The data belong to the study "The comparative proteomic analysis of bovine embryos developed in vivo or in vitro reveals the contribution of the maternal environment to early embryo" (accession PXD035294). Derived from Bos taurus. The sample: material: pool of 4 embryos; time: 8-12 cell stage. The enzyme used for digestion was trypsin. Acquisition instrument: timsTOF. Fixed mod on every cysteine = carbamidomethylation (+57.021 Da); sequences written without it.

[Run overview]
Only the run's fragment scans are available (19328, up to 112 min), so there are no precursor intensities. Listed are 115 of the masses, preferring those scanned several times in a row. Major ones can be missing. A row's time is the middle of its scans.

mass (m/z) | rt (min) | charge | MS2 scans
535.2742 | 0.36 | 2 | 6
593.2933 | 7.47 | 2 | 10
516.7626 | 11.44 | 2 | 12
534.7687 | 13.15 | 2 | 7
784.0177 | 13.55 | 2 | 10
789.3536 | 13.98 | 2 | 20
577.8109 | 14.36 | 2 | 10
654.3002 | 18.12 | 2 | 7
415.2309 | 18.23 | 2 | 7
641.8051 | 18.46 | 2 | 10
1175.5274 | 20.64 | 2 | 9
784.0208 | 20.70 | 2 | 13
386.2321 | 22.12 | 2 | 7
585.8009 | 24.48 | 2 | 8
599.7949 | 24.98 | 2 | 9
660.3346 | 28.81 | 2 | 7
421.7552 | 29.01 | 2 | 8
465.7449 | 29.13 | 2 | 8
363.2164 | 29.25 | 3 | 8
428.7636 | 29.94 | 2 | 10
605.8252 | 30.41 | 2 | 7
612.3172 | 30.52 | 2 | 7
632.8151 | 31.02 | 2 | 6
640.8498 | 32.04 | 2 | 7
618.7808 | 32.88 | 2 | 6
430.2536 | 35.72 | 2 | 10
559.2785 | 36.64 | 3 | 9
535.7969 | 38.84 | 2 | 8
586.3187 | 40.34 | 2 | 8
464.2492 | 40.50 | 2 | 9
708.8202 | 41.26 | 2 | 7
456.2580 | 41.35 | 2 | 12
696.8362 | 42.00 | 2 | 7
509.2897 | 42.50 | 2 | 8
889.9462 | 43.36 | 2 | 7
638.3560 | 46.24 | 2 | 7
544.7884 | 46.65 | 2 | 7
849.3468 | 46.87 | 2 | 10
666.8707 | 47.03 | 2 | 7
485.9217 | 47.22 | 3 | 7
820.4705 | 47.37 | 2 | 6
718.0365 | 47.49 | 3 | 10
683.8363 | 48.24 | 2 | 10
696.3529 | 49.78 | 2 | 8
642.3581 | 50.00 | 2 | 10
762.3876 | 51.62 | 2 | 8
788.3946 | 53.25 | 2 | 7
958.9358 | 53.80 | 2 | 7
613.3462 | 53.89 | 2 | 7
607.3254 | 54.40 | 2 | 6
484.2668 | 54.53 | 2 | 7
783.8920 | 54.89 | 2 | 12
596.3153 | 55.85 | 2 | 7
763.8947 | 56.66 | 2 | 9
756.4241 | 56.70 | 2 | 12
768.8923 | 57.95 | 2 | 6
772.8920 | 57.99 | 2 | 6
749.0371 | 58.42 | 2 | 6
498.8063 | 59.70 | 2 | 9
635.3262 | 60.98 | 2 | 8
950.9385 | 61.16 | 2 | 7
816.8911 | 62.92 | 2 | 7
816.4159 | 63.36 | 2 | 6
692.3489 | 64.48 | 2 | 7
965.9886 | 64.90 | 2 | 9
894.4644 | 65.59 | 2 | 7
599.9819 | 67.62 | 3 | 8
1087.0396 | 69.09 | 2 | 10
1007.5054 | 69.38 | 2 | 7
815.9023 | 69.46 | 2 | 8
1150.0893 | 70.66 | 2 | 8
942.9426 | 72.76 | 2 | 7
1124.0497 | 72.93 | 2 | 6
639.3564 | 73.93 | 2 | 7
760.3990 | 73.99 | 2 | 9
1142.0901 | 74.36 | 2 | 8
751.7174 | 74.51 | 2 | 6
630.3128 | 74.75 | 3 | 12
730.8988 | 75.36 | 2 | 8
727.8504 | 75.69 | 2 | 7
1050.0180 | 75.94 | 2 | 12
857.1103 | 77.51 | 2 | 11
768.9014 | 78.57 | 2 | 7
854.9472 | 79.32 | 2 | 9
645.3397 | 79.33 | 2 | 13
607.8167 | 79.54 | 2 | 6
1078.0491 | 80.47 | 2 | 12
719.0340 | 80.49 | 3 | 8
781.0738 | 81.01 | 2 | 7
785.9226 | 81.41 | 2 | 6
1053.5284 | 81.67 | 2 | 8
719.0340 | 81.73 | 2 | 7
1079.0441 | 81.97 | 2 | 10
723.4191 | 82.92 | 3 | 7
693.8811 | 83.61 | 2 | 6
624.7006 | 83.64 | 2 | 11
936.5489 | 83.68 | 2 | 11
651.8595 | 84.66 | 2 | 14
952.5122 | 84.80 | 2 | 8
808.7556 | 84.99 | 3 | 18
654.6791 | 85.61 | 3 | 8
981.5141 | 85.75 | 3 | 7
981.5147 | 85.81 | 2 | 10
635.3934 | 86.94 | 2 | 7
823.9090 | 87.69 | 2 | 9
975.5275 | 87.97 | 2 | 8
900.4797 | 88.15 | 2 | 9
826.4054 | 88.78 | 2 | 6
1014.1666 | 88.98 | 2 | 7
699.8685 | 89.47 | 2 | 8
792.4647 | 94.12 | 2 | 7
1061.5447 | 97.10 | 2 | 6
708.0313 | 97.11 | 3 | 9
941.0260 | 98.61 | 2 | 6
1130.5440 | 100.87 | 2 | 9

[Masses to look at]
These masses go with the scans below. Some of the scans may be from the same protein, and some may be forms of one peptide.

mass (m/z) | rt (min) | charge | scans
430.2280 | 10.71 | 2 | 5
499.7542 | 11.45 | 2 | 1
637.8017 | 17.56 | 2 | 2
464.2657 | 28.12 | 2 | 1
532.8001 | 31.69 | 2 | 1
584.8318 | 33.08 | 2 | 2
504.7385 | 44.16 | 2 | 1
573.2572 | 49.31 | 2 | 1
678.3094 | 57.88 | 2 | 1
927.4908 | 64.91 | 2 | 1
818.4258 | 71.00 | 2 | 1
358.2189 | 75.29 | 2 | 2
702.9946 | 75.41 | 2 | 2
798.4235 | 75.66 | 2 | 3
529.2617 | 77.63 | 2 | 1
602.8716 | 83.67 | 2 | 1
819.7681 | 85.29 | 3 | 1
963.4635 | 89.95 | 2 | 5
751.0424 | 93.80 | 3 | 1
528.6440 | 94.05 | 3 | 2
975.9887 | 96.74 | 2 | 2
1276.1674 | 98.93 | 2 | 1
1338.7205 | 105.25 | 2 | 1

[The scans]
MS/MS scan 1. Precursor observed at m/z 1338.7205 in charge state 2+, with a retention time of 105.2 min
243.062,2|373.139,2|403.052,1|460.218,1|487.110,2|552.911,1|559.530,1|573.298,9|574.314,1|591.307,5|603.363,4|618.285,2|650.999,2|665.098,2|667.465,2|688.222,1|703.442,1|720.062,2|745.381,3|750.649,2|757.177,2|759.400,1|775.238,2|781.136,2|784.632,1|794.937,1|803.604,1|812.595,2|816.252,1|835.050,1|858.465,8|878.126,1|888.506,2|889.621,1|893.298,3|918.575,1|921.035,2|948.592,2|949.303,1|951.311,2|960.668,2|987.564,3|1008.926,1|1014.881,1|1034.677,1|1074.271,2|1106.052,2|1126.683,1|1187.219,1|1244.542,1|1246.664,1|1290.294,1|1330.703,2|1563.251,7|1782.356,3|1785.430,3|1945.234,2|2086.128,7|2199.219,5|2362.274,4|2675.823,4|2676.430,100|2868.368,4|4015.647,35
Leading candidate: SVGAYLPAVFEEVLDVVDAVILTEK (confidence 0.90)
Protein: Major vault protein (MVP, Q3SYU9)
Assignments:
460.22 b5-H2O
573.30 b6-H2O
591.31 b6
603.36 y5
759.40 b8
858.47 b9
888.51 y8
987.56 y9
2086.13 y19
2199.22 y20
2362.27 y21
2676.43 precursor

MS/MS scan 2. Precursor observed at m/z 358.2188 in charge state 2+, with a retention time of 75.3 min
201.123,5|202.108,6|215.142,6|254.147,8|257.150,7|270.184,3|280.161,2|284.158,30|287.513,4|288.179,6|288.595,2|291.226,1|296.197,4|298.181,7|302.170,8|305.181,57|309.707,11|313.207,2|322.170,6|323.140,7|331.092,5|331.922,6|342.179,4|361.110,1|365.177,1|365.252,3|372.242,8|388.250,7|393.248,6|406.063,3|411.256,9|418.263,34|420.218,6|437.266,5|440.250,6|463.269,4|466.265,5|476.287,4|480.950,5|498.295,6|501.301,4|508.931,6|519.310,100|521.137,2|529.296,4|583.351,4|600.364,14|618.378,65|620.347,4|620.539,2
Leading candidate: PVTLSAK (confidence 0.99)
Protein: Complement C5 (C5, F1MY85)
Assignments:
201.12 y2-NH3
270.18 a3
280.16 b3-H2O
284.16 TLS-H2O internal
302.17 TLS internal
305.18 y3
393.25 b4-H2O
411.26 b4
418.26 y4
498.30 b5
501.30 y5-H2O
519.31 y5
600.36 y6-H2O
618.38 y6

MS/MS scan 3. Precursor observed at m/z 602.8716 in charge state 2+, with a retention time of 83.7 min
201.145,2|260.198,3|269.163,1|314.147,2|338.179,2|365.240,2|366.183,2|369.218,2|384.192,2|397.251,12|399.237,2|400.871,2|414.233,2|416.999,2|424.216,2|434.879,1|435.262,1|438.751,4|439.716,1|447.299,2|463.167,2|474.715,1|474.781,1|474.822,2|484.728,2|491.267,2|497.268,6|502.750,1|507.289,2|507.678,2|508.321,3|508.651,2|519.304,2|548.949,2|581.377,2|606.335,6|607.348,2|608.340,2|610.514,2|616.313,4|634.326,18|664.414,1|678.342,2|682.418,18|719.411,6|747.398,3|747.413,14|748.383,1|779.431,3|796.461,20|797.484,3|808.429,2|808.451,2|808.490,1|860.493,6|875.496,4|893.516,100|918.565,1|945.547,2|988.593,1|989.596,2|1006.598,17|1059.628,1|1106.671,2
Leading candidate: VVLPNTALHLK (confidence 0.99)
Protein: Major vault protein (MVP, Q3SYU9)
Assignments:
260.20 y2
397.25 y3
438.75 y8-NH3 2+
497.27 PNTAL internal
581.38 y5
607.35 b6-NH3
634.33 PNTALH internal
664.41 y6-H2O
682.42 y6
779.43 y7-NH3
796.46 y7
808.49 b8
875.50 y8-H2O
893.52 y8
945.55 b9
988.59 y9-H2O
989.60 y9-NH3
1006.60 y9

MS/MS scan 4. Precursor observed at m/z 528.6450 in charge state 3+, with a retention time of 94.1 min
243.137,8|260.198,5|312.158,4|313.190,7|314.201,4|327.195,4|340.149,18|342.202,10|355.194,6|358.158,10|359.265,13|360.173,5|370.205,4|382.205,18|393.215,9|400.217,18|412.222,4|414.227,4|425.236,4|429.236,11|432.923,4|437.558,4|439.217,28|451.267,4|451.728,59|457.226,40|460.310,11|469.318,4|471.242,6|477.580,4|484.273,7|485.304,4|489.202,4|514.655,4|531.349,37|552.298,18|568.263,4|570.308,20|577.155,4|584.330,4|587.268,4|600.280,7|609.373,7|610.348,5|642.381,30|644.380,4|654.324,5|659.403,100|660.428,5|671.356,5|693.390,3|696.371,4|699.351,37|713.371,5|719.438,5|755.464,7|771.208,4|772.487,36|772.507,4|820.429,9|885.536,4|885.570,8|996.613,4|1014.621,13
Leading candidate: EVEVIEIIQATVIK (confidence 0.99)
Protein: Major vault protein (MVP, Q3SYU9)
Assignments:
260.20 y2
340.15 b3-H2O
342.20 EVI internal
358.16 b3
359.27 y3
400.22 QATV internal
439.22 b4-H2O
457.23 b4
460.31 y4
471.24 EVIE internal
484.27 EIIQ internal
531.35 y5
552.30 b5-H2O
570.31 b5
642.38 y6-NH3
659.40 y6
671.36 a6
699.35 b6
755.46 y7-NH3
772.49 y7
885.57 y8
1014.62 y9

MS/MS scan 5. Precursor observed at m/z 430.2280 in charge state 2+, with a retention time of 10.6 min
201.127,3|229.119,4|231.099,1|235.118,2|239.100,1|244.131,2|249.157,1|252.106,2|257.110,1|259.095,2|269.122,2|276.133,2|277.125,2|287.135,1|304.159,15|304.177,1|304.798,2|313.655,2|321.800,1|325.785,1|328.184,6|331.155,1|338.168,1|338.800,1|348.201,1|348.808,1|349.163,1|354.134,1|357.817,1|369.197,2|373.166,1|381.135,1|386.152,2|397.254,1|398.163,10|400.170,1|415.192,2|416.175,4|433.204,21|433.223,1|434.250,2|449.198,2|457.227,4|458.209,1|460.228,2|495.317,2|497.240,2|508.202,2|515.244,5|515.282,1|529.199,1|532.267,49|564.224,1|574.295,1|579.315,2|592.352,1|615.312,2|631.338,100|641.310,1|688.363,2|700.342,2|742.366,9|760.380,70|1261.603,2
Leading candidate: VEVVEER (confidence 0.99)
Protein: Major vault protein (MVP, Q3SYU9)
Assignments:
229.12 b2
287.14 y2-NH3
304.16 y2
328.18 b3
415.19 y3-H2O
416.18 y3-NH3
433.20 y3
457.23 EVVE internal
515.24 y4-NH3
532.27 y4
631.34 y5
742.37 y6-H2O
760.38 y6

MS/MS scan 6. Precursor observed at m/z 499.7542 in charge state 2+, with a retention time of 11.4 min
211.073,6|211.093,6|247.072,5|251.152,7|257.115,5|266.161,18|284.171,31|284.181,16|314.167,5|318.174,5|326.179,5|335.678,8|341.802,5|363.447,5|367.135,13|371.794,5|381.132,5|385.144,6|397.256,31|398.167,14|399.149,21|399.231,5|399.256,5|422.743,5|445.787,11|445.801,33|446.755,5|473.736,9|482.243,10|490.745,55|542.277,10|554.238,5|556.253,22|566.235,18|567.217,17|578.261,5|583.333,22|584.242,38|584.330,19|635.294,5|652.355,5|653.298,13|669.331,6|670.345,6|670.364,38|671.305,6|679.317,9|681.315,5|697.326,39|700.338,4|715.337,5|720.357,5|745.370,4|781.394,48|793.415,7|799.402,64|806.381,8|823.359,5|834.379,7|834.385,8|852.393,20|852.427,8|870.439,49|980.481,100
Leading candidate: QAESWLHK (confidence 0.99)
Protein: Elongation factor Ts, mitochondrial (TSFM, P43896)
Assignments:
266.16 y2-H2O
284.17 y2
397.26 y3
398.17 b4-H2O
399.15 b4-NH3
490.75 precursor-H2O 2+
583.33 y4
584.24 b5-H2O
652.36 y5-H2O
670.36 y5
697.33 b6-H2O
715.34 b6
781.39 y6-H2O
799.40 y6
834.39 b7-H2O
852.39 b7
852.43 y7-H2O
870.44 y7

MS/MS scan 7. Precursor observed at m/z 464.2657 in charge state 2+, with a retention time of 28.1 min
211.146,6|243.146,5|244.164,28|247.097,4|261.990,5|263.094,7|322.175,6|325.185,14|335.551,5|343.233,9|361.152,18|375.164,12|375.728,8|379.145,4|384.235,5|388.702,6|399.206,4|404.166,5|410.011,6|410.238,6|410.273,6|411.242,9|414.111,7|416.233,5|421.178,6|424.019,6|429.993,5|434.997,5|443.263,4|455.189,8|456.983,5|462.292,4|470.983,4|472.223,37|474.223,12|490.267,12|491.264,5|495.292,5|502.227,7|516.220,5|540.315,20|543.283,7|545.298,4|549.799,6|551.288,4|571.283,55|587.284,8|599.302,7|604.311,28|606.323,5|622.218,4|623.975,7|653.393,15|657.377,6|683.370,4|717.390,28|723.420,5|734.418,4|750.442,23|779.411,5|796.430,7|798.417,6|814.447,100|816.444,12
Leading candidate: IPLNM(+15.99)VPK (confidence 0.99)
Protein: Complement C5 (C5, F1MY85)
Assignments:
211.15 b2
244.16 y2
325.19 PLN internal
343.23 y3
361.15 NM(+15.99)V internal
472.22 PLNM(+15.99) internal
490.27 y4
540.32 y5-CH4SO
587.28 y5-NH3
604.31 y5
653.39 y6-CH4SO
717.39 y6
814.45 y7

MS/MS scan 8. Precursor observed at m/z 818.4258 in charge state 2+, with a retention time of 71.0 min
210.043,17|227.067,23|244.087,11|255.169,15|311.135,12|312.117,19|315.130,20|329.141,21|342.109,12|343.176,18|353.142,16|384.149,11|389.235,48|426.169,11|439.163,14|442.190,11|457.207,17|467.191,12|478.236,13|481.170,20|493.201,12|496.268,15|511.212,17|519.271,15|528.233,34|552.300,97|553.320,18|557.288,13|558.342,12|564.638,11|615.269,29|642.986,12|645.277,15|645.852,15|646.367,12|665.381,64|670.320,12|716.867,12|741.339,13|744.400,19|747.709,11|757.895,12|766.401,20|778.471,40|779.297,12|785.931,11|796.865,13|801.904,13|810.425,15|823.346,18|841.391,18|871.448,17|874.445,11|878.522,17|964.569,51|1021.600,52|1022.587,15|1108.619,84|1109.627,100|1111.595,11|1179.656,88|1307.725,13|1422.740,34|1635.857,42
Leading candidate: NVDQASGSVLLYLEK (confidence 0.99)
Protein: Adiponectin (ADIPOQ, Q3Y5Z3)
Assignments:
311.14 b3-H2O
312.12 b3-NH3
315.13 DQA internal
329.14 b3
389.24 y3
457.21 b4
511.21 b5-NH3
528.23 b5
552.30 y4
615.27 b6
645.85 y12-NH3 2+
665.38 y5
778.47 y6
964.57 y8
1021.60 y9
1108.62 y10
1109.63 y10 isotope
1179.66 y11
1307.73 y12
1422.74 y13
1635.86 precursor

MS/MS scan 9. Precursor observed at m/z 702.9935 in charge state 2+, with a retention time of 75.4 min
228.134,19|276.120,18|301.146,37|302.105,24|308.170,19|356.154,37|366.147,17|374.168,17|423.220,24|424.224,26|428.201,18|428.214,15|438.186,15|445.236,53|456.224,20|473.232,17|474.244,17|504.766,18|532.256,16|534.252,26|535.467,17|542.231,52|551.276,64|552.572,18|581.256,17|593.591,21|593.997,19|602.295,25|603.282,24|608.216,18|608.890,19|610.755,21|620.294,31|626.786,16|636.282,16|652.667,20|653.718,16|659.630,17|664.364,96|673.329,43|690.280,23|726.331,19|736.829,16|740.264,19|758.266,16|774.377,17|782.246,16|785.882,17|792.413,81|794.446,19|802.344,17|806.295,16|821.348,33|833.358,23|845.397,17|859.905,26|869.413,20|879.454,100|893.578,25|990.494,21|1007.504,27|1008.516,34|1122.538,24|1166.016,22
Leading candidate: no peptide assigned

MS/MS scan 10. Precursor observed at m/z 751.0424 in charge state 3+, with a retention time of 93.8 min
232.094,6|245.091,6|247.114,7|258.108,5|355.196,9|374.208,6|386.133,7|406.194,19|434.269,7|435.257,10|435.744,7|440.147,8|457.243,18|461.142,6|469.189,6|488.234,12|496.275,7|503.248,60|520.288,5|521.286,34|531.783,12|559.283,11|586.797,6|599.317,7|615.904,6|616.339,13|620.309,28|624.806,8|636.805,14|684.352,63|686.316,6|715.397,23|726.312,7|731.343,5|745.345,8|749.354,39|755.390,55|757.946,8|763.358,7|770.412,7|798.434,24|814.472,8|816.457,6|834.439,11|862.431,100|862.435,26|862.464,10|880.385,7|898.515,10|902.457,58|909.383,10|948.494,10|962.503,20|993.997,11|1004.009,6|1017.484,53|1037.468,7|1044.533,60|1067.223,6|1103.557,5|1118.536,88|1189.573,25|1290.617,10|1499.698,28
Leading candidate: VM(+15.99)PLYELVTATDFAYSSTVK (confidence 0.99)
Protein: Complement component C8 beta chain (C8B, F1N102)
Assignments:
247.11 b2
374.21 PLY internal
406.19 LYE internal
457.24 b4
503.25 PLYE internal
521.29 y5
620.31 b5
636.81 y12-H2O 2+
684.35 y6
715.40 PLYELV internal
731.34 b6-H2O
749.35 b6
755.39 y7
798.43 b7-CH4SO
834.44 a7
862.44 b7
902.46 y8
994.00 y18-H2O 2+
1017.48 y9
1044.53 b9-H2O
1118.54 y10
1189.57 y11
1290.62 y12

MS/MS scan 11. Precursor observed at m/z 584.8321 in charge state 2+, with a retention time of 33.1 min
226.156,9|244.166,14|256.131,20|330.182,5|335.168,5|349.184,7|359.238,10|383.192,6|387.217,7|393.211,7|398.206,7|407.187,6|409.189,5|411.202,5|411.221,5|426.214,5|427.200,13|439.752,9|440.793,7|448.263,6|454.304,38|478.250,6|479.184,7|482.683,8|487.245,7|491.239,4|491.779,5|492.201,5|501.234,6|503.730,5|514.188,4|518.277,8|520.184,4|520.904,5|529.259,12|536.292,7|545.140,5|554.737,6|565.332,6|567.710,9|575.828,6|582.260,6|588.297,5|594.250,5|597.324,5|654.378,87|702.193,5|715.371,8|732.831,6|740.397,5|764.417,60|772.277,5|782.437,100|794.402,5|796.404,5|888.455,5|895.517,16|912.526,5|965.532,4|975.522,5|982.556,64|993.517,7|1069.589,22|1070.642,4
Leading candidate: VSSLQAEPLPK (confidence 0.99)
Protein: RAB3 GTPase activating non-catalytic protein subunit 2 (RAB3GAP2, A0AAA9T768)
Assignments:
226.16 y2-H2O
244.17 y2
256.13 b3-H2O
387.22 b4
411.22 AEPL internal
439.75 y8-NH3 2+
448.26 y8 2+
454.30 y4
491.78 y9 2+
565.33 y5-H2O
575.83 precursor-H2O 2+
654.38 y6
715.37 b7
764.42 y7-H2O
782.44 y7
794.40 b8-H2O
895.52 y8
965.53 y9-NH3
982.56 y9
1069.59 y10

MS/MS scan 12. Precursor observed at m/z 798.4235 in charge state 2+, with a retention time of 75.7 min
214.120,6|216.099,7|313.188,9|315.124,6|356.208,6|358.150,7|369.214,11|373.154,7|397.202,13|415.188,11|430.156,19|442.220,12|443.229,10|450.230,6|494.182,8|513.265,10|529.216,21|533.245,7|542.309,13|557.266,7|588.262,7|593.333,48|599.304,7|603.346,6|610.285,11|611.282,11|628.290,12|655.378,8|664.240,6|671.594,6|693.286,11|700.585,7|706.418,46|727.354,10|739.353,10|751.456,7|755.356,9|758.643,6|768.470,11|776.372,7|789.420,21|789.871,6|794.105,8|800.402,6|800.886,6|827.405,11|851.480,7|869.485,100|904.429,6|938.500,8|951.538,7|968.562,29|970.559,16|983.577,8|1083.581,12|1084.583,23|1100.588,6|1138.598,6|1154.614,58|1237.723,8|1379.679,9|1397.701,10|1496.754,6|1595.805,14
Leading candidate: VVNEADVYITFGIR (confidence 0.99)
Protein: Complement C5 (C5, F1MY85)
Assignments:
313.19 b3
430.16 NEAD internal
513.27 b5
593.33 y5
610.29 b6-H2O
628.29 b6
706.42 y6
727.35 b7
789.42 precursor-H2O 2+
851.48 y7-H2O
869.49 y7
951.54 y8-NH3
968.56 y8
1083.58 y9
1154.61 y10
1379.68 y12-H2O
1397.70 y12
1496.75 y13

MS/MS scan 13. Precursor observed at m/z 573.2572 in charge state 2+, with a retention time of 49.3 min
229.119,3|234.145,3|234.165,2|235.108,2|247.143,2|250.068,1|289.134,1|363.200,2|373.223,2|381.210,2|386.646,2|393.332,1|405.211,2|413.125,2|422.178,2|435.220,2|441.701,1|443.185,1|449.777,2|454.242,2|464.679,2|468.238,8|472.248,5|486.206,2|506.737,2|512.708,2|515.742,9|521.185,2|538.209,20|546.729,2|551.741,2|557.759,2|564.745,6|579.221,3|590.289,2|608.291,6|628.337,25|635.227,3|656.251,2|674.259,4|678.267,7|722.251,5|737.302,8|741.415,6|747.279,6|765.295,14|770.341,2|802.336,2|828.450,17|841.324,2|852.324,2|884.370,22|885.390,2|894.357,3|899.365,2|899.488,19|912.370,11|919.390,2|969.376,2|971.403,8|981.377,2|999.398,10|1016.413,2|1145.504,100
Leading candidate: KCCTQYASK (confidence 0.90)
Protein: Sperm microtubule inner protein 11 (TEX49, A0AAA9RV05)
Assignments:
234.15 y2
289.13 b2
468.24 y4
564.75 precursor-NH3 2+
678.27 b5
841.32 b6
884.37 a7
894.36 b7-H2O
912.37 b7
971.40 a8
981.38 b8-H2O
999.40 b8
1145.50 precursor

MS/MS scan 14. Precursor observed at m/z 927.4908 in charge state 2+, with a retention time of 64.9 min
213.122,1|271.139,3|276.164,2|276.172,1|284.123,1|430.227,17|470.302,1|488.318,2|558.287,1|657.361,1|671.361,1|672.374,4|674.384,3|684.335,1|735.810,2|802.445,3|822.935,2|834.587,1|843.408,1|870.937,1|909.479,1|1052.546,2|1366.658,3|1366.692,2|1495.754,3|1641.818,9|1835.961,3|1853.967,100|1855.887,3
Leading candidate: LVFKGEQSFFLQPGEK (confidence 0.99)
Protein: Major vault protein (MVP, Q3SYU9)
Assignments:
284.12 PGE internal
430.23 y4
470.30 b4-H2O
488.32 b4
558.29 y5
657.36 b6-NH3
671.36 y6
674.38 b6
802.45 b7
870.94 y15 2+
1052.55 y9
1366.66 y12
1641.82 y14
1853.97 precursor

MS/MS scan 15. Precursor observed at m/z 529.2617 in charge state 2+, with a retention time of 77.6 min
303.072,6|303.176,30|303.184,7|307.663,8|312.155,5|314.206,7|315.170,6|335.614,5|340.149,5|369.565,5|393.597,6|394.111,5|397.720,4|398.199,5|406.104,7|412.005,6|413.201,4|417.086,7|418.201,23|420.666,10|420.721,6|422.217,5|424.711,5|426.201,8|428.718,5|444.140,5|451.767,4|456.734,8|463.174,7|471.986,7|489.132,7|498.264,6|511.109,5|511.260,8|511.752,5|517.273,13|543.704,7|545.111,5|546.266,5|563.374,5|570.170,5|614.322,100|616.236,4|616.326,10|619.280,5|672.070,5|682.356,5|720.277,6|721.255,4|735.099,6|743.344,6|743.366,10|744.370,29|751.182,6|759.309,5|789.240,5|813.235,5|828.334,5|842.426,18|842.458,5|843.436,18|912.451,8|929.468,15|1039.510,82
Leading candidate: QSVEPVDQR (confidence 0.99)
Protein: Major vault protein (MVP, Q3SYU9)
Assignments:
303.18 y2
307.66 y5 2+
312.16 PVD internal
315.17 b3
413.20 y7-NH3 2+
418.20 y3
426.20 b4-H2O
517.27 y4
614.32 y5
743.37 y6
842.43 y7
843.44 y7 isotope
912.45 y8-NH3
929.47 y8

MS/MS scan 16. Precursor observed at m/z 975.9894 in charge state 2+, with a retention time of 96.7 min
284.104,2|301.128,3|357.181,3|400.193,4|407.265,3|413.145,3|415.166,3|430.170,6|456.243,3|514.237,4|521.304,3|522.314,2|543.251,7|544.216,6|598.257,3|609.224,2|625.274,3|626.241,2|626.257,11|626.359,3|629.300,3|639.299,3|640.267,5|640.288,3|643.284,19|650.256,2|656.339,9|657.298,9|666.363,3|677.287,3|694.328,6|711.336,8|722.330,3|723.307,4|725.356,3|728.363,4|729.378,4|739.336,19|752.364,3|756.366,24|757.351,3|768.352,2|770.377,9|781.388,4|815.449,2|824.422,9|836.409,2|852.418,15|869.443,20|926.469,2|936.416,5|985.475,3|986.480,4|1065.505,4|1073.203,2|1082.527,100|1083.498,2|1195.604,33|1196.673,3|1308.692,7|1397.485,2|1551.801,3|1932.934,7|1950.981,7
Leading candidate: VNWNEILPGFEMNFIK (confidence 0.99)
Protein: Metalloendopeptidase (ASTL, A0AAA9SZV8)
Assignments:
301.13 NW internal
400.19 b3
407.27 y3
430.17 WNE internal
514.24 b4
521.30 y4
543.25 WNEI internal
625.27 b5-H2O
626.26 b5-NH3
643.28 b5
728.36 a6
739.34 b6-NH3
756.37 b6
781.39 y6
852.42 b7-NH3
869.44 b7
926.47 y15 2+
985.48 y8
1065.51 y9-NH3
1082.53 y9
1195.60 y10
1308.69 y11
1551.80 y13

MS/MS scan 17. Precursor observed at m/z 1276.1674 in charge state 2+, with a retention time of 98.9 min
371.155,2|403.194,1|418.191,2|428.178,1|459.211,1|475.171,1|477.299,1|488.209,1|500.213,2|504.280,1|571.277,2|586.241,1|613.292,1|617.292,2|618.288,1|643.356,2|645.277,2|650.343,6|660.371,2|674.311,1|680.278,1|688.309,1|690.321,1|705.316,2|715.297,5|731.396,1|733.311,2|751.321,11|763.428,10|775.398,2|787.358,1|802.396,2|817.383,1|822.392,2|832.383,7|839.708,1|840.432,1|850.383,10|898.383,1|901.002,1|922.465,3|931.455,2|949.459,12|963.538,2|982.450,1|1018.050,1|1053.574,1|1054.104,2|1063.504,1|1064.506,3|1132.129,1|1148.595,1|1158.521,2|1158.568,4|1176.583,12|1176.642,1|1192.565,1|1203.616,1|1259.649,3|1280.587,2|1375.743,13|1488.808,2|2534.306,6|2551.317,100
Leading candidate: SSDGVASFVVNLPSEVTVLEFNIK (confidence 0.90)
Protein: Complement C5 (C5, F1MY85)
Assignments:
428.18 b5-H2O
504.28 y4-NH3
586.24 b7-H2O
650.34 y5
733.31 b8-H2O
751.32 b8
763.43 y6
822.39 a9
832.38 b9-H2O
850.38 b9
901.00 y16 2+
931.46 b10-H2O
949.46 b10
963.54 y8
1018.05 y18 2+
1053.57 y19 2+
1063.50 b11
1158.57 b12-H2O
1176.58 b12
1375.74 y12
1488.81 y13
2551.32 precursor

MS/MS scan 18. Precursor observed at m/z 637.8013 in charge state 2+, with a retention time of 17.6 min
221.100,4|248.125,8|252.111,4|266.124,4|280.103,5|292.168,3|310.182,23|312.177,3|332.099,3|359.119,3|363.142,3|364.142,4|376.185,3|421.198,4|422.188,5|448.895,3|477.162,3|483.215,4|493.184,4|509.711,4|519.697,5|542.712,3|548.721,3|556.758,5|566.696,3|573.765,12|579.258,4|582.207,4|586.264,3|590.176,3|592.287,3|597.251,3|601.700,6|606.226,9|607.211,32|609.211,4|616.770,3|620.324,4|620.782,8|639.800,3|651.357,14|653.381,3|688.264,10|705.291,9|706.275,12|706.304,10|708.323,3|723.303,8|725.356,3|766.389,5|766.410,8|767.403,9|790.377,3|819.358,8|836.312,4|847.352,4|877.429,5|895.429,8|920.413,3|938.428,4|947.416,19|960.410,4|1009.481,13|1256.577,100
Leading candidate: QHNEDVLEYK (confidence 0.99)
Protein: NADH dehydrogenase [ubiquinone] 1 subunit C1, mitochondrial (NDUFC1, Q02376)
Assignments:
266.12 b2
310.18 y2
359.12 NED internal
363.14 b3-NH3
421.20 y3-H2O
422.19 y3-NH3
483.22 b8 2+
573.77 y9 2+
606.23 b5-H2O
607.21 b5-NH3
651.36 y5
705.29 b6-H2O
706.28 b6-NH3
723.30 b6
766.39 y6
819.36 b7-NH3
877.43 y7-H2O
895.43 y7
947.42 b8-H2O
1009.48 y8

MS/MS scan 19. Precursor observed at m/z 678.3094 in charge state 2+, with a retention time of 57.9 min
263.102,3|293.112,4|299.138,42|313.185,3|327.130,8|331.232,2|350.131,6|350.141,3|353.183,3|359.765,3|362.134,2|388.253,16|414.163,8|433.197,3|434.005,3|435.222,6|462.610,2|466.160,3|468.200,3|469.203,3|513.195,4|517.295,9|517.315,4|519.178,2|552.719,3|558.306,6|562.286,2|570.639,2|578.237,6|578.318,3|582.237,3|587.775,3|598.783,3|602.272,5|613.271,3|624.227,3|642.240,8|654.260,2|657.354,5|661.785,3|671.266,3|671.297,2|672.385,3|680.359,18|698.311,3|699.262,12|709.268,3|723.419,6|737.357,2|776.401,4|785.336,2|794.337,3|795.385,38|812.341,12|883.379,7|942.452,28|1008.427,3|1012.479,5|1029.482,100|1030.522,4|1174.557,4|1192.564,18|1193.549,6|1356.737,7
Leading candidate: YYSFDYEGIAK (confidence 0.99)
Protein: Ectonucleotide pyrophosphatase/phosphodiesterase family member 1 (ENPP1, F1MNS5)
Assignments:
263.10 FD internal
293.11 YE internal
299.14 a2
327.13 b2
331.23 y3
350.13 SFD internal
388.25 y4
414.16 b3
513.20 YSFD internal
517.30 y5
587.78 y10-H2O 2+
680.36 y6
795.39 y7
942.45 y8
1029.48 y9

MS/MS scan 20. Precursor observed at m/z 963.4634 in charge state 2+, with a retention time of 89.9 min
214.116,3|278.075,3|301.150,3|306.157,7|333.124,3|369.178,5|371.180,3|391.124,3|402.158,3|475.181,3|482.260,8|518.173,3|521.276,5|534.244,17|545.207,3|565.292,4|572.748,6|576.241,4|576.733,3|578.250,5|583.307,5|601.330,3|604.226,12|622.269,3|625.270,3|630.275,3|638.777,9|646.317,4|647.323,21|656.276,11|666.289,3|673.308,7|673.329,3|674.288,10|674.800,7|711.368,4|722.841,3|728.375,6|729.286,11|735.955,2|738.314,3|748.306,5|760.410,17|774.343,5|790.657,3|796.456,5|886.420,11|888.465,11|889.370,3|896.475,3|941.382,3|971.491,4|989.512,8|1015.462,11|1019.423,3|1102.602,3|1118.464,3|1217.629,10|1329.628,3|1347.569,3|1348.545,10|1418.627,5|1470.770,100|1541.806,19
Leading candidate: unknown

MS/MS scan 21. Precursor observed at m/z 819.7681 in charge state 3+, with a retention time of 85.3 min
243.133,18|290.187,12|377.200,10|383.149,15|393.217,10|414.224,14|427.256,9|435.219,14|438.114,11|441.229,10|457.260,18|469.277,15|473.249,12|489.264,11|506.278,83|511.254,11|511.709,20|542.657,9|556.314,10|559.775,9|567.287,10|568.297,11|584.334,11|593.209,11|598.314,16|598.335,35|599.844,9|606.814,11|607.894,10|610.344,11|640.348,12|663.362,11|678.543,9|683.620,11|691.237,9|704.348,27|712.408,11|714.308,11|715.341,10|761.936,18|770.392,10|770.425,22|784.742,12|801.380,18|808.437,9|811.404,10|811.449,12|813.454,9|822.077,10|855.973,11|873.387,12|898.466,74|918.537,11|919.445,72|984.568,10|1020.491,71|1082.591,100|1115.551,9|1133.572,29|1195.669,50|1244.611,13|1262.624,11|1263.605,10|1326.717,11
Leading candidate: DALQRSVQLAIEITTNSQEAAAK (confidence 0.90)
Protein: a variant or close relative of Major vault protein (MVP, Q3SYU9)
Assignments:
243.13 IE internal
377.20 b7-NH3 2+
441.23 b8-NH3 2+
457.26 IEIT internal
489.26 y5
506.28 b9 2+
567.29 y11 2+
598.34 b11 2+
704.35 y7
770.43 b7
801.38 y8-NH3
811.45 b15-H2O 2+
898.47 b8
919.45 y9
1020.49 y10
1082.59 b10
1115.55 y11-H2O
1133.57 y11
1195.67 b11
1244.61 y12-H2O
1262.62 y12

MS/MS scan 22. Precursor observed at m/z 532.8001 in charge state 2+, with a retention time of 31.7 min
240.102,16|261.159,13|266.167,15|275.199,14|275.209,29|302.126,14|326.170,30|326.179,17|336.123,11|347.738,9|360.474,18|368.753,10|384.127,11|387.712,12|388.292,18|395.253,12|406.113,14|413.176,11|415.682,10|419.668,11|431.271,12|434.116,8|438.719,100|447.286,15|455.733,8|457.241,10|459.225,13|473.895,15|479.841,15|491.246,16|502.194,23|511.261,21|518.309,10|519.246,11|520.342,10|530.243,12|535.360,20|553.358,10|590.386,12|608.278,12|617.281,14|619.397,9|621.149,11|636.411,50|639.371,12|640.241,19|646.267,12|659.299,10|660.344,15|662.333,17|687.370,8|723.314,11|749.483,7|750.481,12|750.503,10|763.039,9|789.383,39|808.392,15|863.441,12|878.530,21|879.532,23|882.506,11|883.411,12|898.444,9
Leading candidate: DAEITFIKK (confidence 0.99)
Protein: Complement C5 (C5, F1MY85)
Assignments:
275.21 y2
388.29 y3
530.24 b5
535.36 y4
636.41 y5
659.30 b6-H2O
749.48 y6
878.53 y7
879.53 y7 isotope

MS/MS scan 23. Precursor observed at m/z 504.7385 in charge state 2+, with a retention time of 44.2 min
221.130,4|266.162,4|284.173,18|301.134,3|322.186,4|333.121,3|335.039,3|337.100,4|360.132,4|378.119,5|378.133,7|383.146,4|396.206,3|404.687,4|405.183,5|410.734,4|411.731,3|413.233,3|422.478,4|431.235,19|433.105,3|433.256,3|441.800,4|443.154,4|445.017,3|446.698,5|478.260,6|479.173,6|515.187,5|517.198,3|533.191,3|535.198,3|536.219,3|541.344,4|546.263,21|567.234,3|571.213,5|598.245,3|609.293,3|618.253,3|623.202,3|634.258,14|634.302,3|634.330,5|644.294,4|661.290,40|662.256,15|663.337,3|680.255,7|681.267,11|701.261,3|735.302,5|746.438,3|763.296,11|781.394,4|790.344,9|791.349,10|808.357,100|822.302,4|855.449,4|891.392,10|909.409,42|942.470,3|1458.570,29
Leading candidate: VTFDDFHK (confidence 0.99)
Protein: Major vault protein (MVP, Q3SYU9)
Assignments:
266.16 y2-H2O
284.17 y2
404.69 y6 2+
431.24 y3
446.70 y7-NH3 2+
479.17 TFDD internal
515.19 DDFH internal
546.26 y4
661.29 y5
790.34 y6-H2O
791.35 y6-NH3
808.36 y6
891.39 y7-H2O
909.41 y7

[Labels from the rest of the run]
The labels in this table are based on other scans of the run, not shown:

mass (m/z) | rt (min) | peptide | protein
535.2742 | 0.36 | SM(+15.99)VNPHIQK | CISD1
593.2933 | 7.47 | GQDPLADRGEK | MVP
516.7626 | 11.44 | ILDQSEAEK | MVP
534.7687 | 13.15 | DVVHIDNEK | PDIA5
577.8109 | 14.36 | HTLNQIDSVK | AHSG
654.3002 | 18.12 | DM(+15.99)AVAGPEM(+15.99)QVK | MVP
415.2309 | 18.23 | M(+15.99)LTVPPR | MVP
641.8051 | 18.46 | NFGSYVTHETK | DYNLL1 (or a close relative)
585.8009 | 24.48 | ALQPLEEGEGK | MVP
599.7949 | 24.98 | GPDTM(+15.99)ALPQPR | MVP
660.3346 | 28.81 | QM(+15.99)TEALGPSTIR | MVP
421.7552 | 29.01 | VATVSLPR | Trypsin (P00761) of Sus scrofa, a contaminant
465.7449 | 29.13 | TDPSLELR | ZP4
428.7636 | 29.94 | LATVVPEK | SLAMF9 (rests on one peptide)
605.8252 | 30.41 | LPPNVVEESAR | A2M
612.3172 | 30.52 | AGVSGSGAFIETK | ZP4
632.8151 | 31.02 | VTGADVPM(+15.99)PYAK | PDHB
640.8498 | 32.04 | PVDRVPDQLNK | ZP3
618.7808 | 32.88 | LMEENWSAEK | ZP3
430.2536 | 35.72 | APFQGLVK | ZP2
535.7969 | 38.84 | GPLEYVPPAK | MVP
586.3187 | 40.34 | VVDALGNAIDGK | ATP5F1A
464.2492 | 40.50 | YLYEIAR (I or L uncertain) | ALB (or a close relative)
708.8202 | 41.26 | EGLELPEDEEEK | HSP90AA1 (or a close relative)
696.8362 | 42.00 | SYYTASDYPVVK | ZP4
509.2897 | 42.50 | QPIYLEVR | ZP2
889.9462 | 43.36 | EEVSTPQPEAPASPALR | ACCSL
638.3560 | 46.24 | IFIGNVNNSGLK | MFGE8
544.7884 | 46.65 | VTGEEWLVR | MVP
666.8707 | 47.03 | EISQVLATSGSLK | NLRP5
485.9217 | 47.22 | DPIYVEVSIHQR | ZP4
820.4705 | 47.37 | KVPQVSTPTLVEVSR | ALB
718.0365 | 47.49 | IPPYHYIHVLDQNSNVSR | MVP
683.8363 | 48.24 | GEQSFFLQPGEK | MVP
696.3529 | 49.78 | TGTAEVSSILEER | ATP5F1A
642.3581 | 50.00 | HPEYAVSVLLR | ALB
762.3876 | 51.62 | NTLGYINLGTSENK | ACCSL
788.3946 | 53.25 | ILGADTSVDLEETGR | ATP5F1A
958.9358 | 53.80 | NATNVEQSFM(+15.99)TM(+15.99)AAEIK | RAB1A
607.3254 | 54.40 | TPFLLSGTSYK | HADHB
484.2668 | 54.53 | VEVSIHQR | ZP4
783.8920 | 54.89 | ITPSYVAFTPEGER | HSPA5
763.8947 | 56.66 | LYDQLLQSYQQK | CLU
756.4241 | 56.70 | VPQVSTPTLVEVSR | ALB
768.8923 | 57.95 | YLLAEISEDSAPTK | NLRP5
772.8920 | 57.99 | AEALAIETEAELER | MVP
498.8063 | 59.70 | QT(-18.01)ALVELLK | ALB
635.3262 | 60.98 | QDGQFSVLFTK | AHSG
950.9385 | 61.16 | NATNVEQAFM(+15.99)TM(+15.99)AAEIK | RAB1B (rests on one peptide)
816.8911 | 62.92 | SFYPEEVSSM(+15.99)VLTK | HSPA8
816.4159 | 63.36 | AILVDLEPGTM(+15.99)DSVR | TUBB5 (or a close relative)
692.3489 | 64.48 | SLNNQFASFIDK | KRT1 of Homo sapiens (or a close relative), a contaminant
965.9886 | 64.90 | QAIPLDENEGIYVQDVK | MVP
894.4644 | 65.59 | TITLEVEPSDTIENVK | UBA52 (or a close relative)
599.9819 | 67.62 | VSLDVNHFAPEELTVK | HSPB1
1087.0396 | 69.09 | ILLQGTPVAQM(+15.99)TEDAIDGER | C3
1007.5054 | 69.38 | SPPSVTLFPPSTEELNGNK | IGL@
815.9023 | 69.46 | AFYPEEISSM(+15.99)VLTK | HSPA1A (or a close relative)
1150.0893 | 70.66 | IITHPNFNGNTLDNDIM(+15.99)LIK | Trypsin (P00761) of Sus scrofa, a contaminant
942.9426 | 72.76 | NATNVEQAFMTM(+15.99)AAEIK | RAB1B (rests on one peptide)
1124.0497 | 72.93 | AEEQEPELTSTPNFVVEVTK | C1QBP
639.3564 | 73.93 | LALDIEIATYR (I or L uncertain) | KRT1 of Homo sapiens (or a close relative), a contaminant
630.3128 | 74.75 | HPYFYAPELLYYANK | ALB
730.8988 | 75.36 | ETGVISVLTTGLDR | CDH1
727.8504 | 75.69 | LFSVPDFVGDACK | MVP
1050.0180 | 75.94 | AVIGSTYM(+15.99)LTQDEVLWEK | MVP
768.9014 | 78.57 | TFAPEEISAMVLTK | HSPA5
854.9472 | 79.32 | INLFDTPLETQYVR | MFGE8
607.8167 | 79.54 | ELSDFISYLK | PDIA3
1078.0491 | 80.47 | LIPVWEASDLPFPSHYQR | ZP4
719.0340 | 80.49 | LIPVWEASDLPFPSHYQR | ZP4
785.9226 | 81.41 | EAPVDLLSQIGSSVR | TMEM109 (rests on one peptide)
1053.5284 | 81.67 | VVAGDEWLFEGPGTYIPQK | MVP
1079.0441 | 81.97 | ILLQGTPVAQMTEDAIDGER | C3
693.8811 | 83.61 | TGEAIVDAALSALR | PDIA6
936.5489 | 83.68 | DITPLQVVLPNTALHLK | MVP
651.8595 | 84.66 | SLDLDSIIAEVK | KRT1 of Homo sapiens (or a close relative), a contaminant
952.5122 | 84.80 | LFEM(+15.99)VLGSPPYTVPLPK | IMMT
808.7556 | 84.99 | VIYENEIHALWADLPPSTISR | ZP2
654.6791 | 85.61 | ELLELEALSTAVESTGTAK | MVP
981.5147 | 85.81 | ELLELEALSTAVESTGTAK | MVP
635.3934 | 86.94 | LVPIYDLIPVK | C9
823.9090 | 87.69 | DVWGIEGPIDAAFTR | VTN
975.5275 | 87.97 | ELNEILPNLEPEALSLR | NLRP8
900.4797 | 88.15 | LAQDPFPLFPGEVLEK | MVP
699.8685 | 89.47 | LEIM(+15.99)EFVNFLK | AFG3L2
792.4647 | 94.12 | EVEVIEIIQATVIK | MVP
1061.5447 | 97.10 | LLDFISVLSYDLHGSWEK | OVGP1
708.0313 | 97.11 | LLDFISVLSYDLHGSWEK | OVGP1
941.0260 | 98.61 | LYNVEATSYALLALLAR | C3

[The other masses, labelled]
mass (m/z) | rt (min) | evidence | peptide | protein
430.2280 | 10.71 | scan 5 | VEVVEER | MVP
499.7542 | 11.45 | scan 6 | QAESWLHK | TSFM
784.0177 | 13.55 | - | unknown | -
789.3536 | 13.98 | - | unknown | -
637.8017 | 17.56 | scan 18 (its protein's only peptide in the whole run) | QHNEDVLEYK | NDUFC1 (rests on one peptide)
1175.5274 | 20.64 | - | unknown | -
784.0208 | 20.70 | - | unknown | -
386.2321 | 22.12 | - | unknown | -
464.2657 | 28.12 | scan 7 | IPLNM(+15.99)VPK | Complement C5 (F1MY85)
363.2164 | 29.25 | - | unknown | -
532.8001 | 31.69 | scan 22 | DAEITFIKK | Complement C5 (F1MY85)
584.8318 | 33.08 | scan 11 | VSSLQAEPLPK | RAB3GAP2
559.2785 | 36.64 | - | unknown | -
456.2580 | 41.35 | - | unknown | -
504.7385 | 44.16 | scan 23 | VTFDDFHK | MVP
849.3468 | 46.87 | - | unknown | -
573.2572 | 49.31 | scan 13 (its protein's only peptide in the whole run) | KCCTQYASK | TEX49 (rests on one peptide)
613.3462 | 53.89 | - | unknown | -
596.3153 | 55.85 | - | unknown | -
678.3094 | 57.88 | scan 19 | YYSFDYEGIAK | ENPP1
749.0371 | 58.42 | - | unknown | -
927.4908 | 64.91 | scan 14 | LVFKGEQSFFLQPGEK | MVP
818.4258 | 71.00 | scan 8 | NVDQASGSVLLYLEK | ADIPOQ
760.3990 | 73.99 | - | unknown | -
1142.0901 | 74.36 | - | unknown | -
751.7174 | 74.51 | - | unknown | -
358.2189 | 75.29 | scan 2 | PVTLSAK | Complement C5 (F1MY85)
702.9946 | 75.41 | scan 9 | unknown | -
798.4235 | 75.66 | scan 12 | VVNEADVYITFGIR | Complement C5 (F1MY85)
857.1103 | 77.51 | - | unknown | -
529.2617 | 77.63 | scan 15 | QSVEPVDQR | MVP
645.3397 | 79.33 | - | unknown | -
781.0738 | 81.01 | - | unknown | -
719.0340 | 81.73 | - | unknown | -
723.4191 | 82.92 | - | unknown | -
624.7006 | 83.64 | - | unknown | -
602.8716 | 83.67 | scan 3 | VVLPNTALHLK | MVP
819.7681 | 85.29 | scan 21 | DALQRSVQLAIEITTNSQEAAAK | a variant or close relative of MVP
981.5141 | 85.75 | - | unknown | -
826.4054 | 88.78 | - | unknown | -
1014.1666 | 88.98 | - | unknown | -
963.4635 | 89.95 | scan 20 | unknown | -
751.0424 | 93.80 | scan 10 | VM(+15.99)PLYELVTATDFAYSSTVK | C8B
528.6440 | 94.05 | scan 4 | EVEVIEIIQATVIK | MVP
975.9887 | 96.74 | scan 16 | VNWNEILPGFEMNFIK | ASTL
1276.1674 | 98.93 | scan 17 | SSDGVASFVVNLPSEVTVLEFNIK | Complement C5 (F1MY85)
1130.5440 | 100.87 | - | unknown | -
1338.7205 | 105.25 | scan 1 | SVGAYLPAVFEEVLDVVDAVILTEK | MVP

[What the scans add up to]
- Scans 1, 3, 4, 5, 14, 15, 21 and 23: 8 peptides of Major vault protein (MVP, Q3SYU9) or of its close relatives.
- Scans 2, 7, 12, 17 and 22: 5 peptides of Complement C5 (C5, F1MY85). These scans cover residues 259-272, 387-393, 413-436, 963-970 and 1593-1601 of its 1677 residues.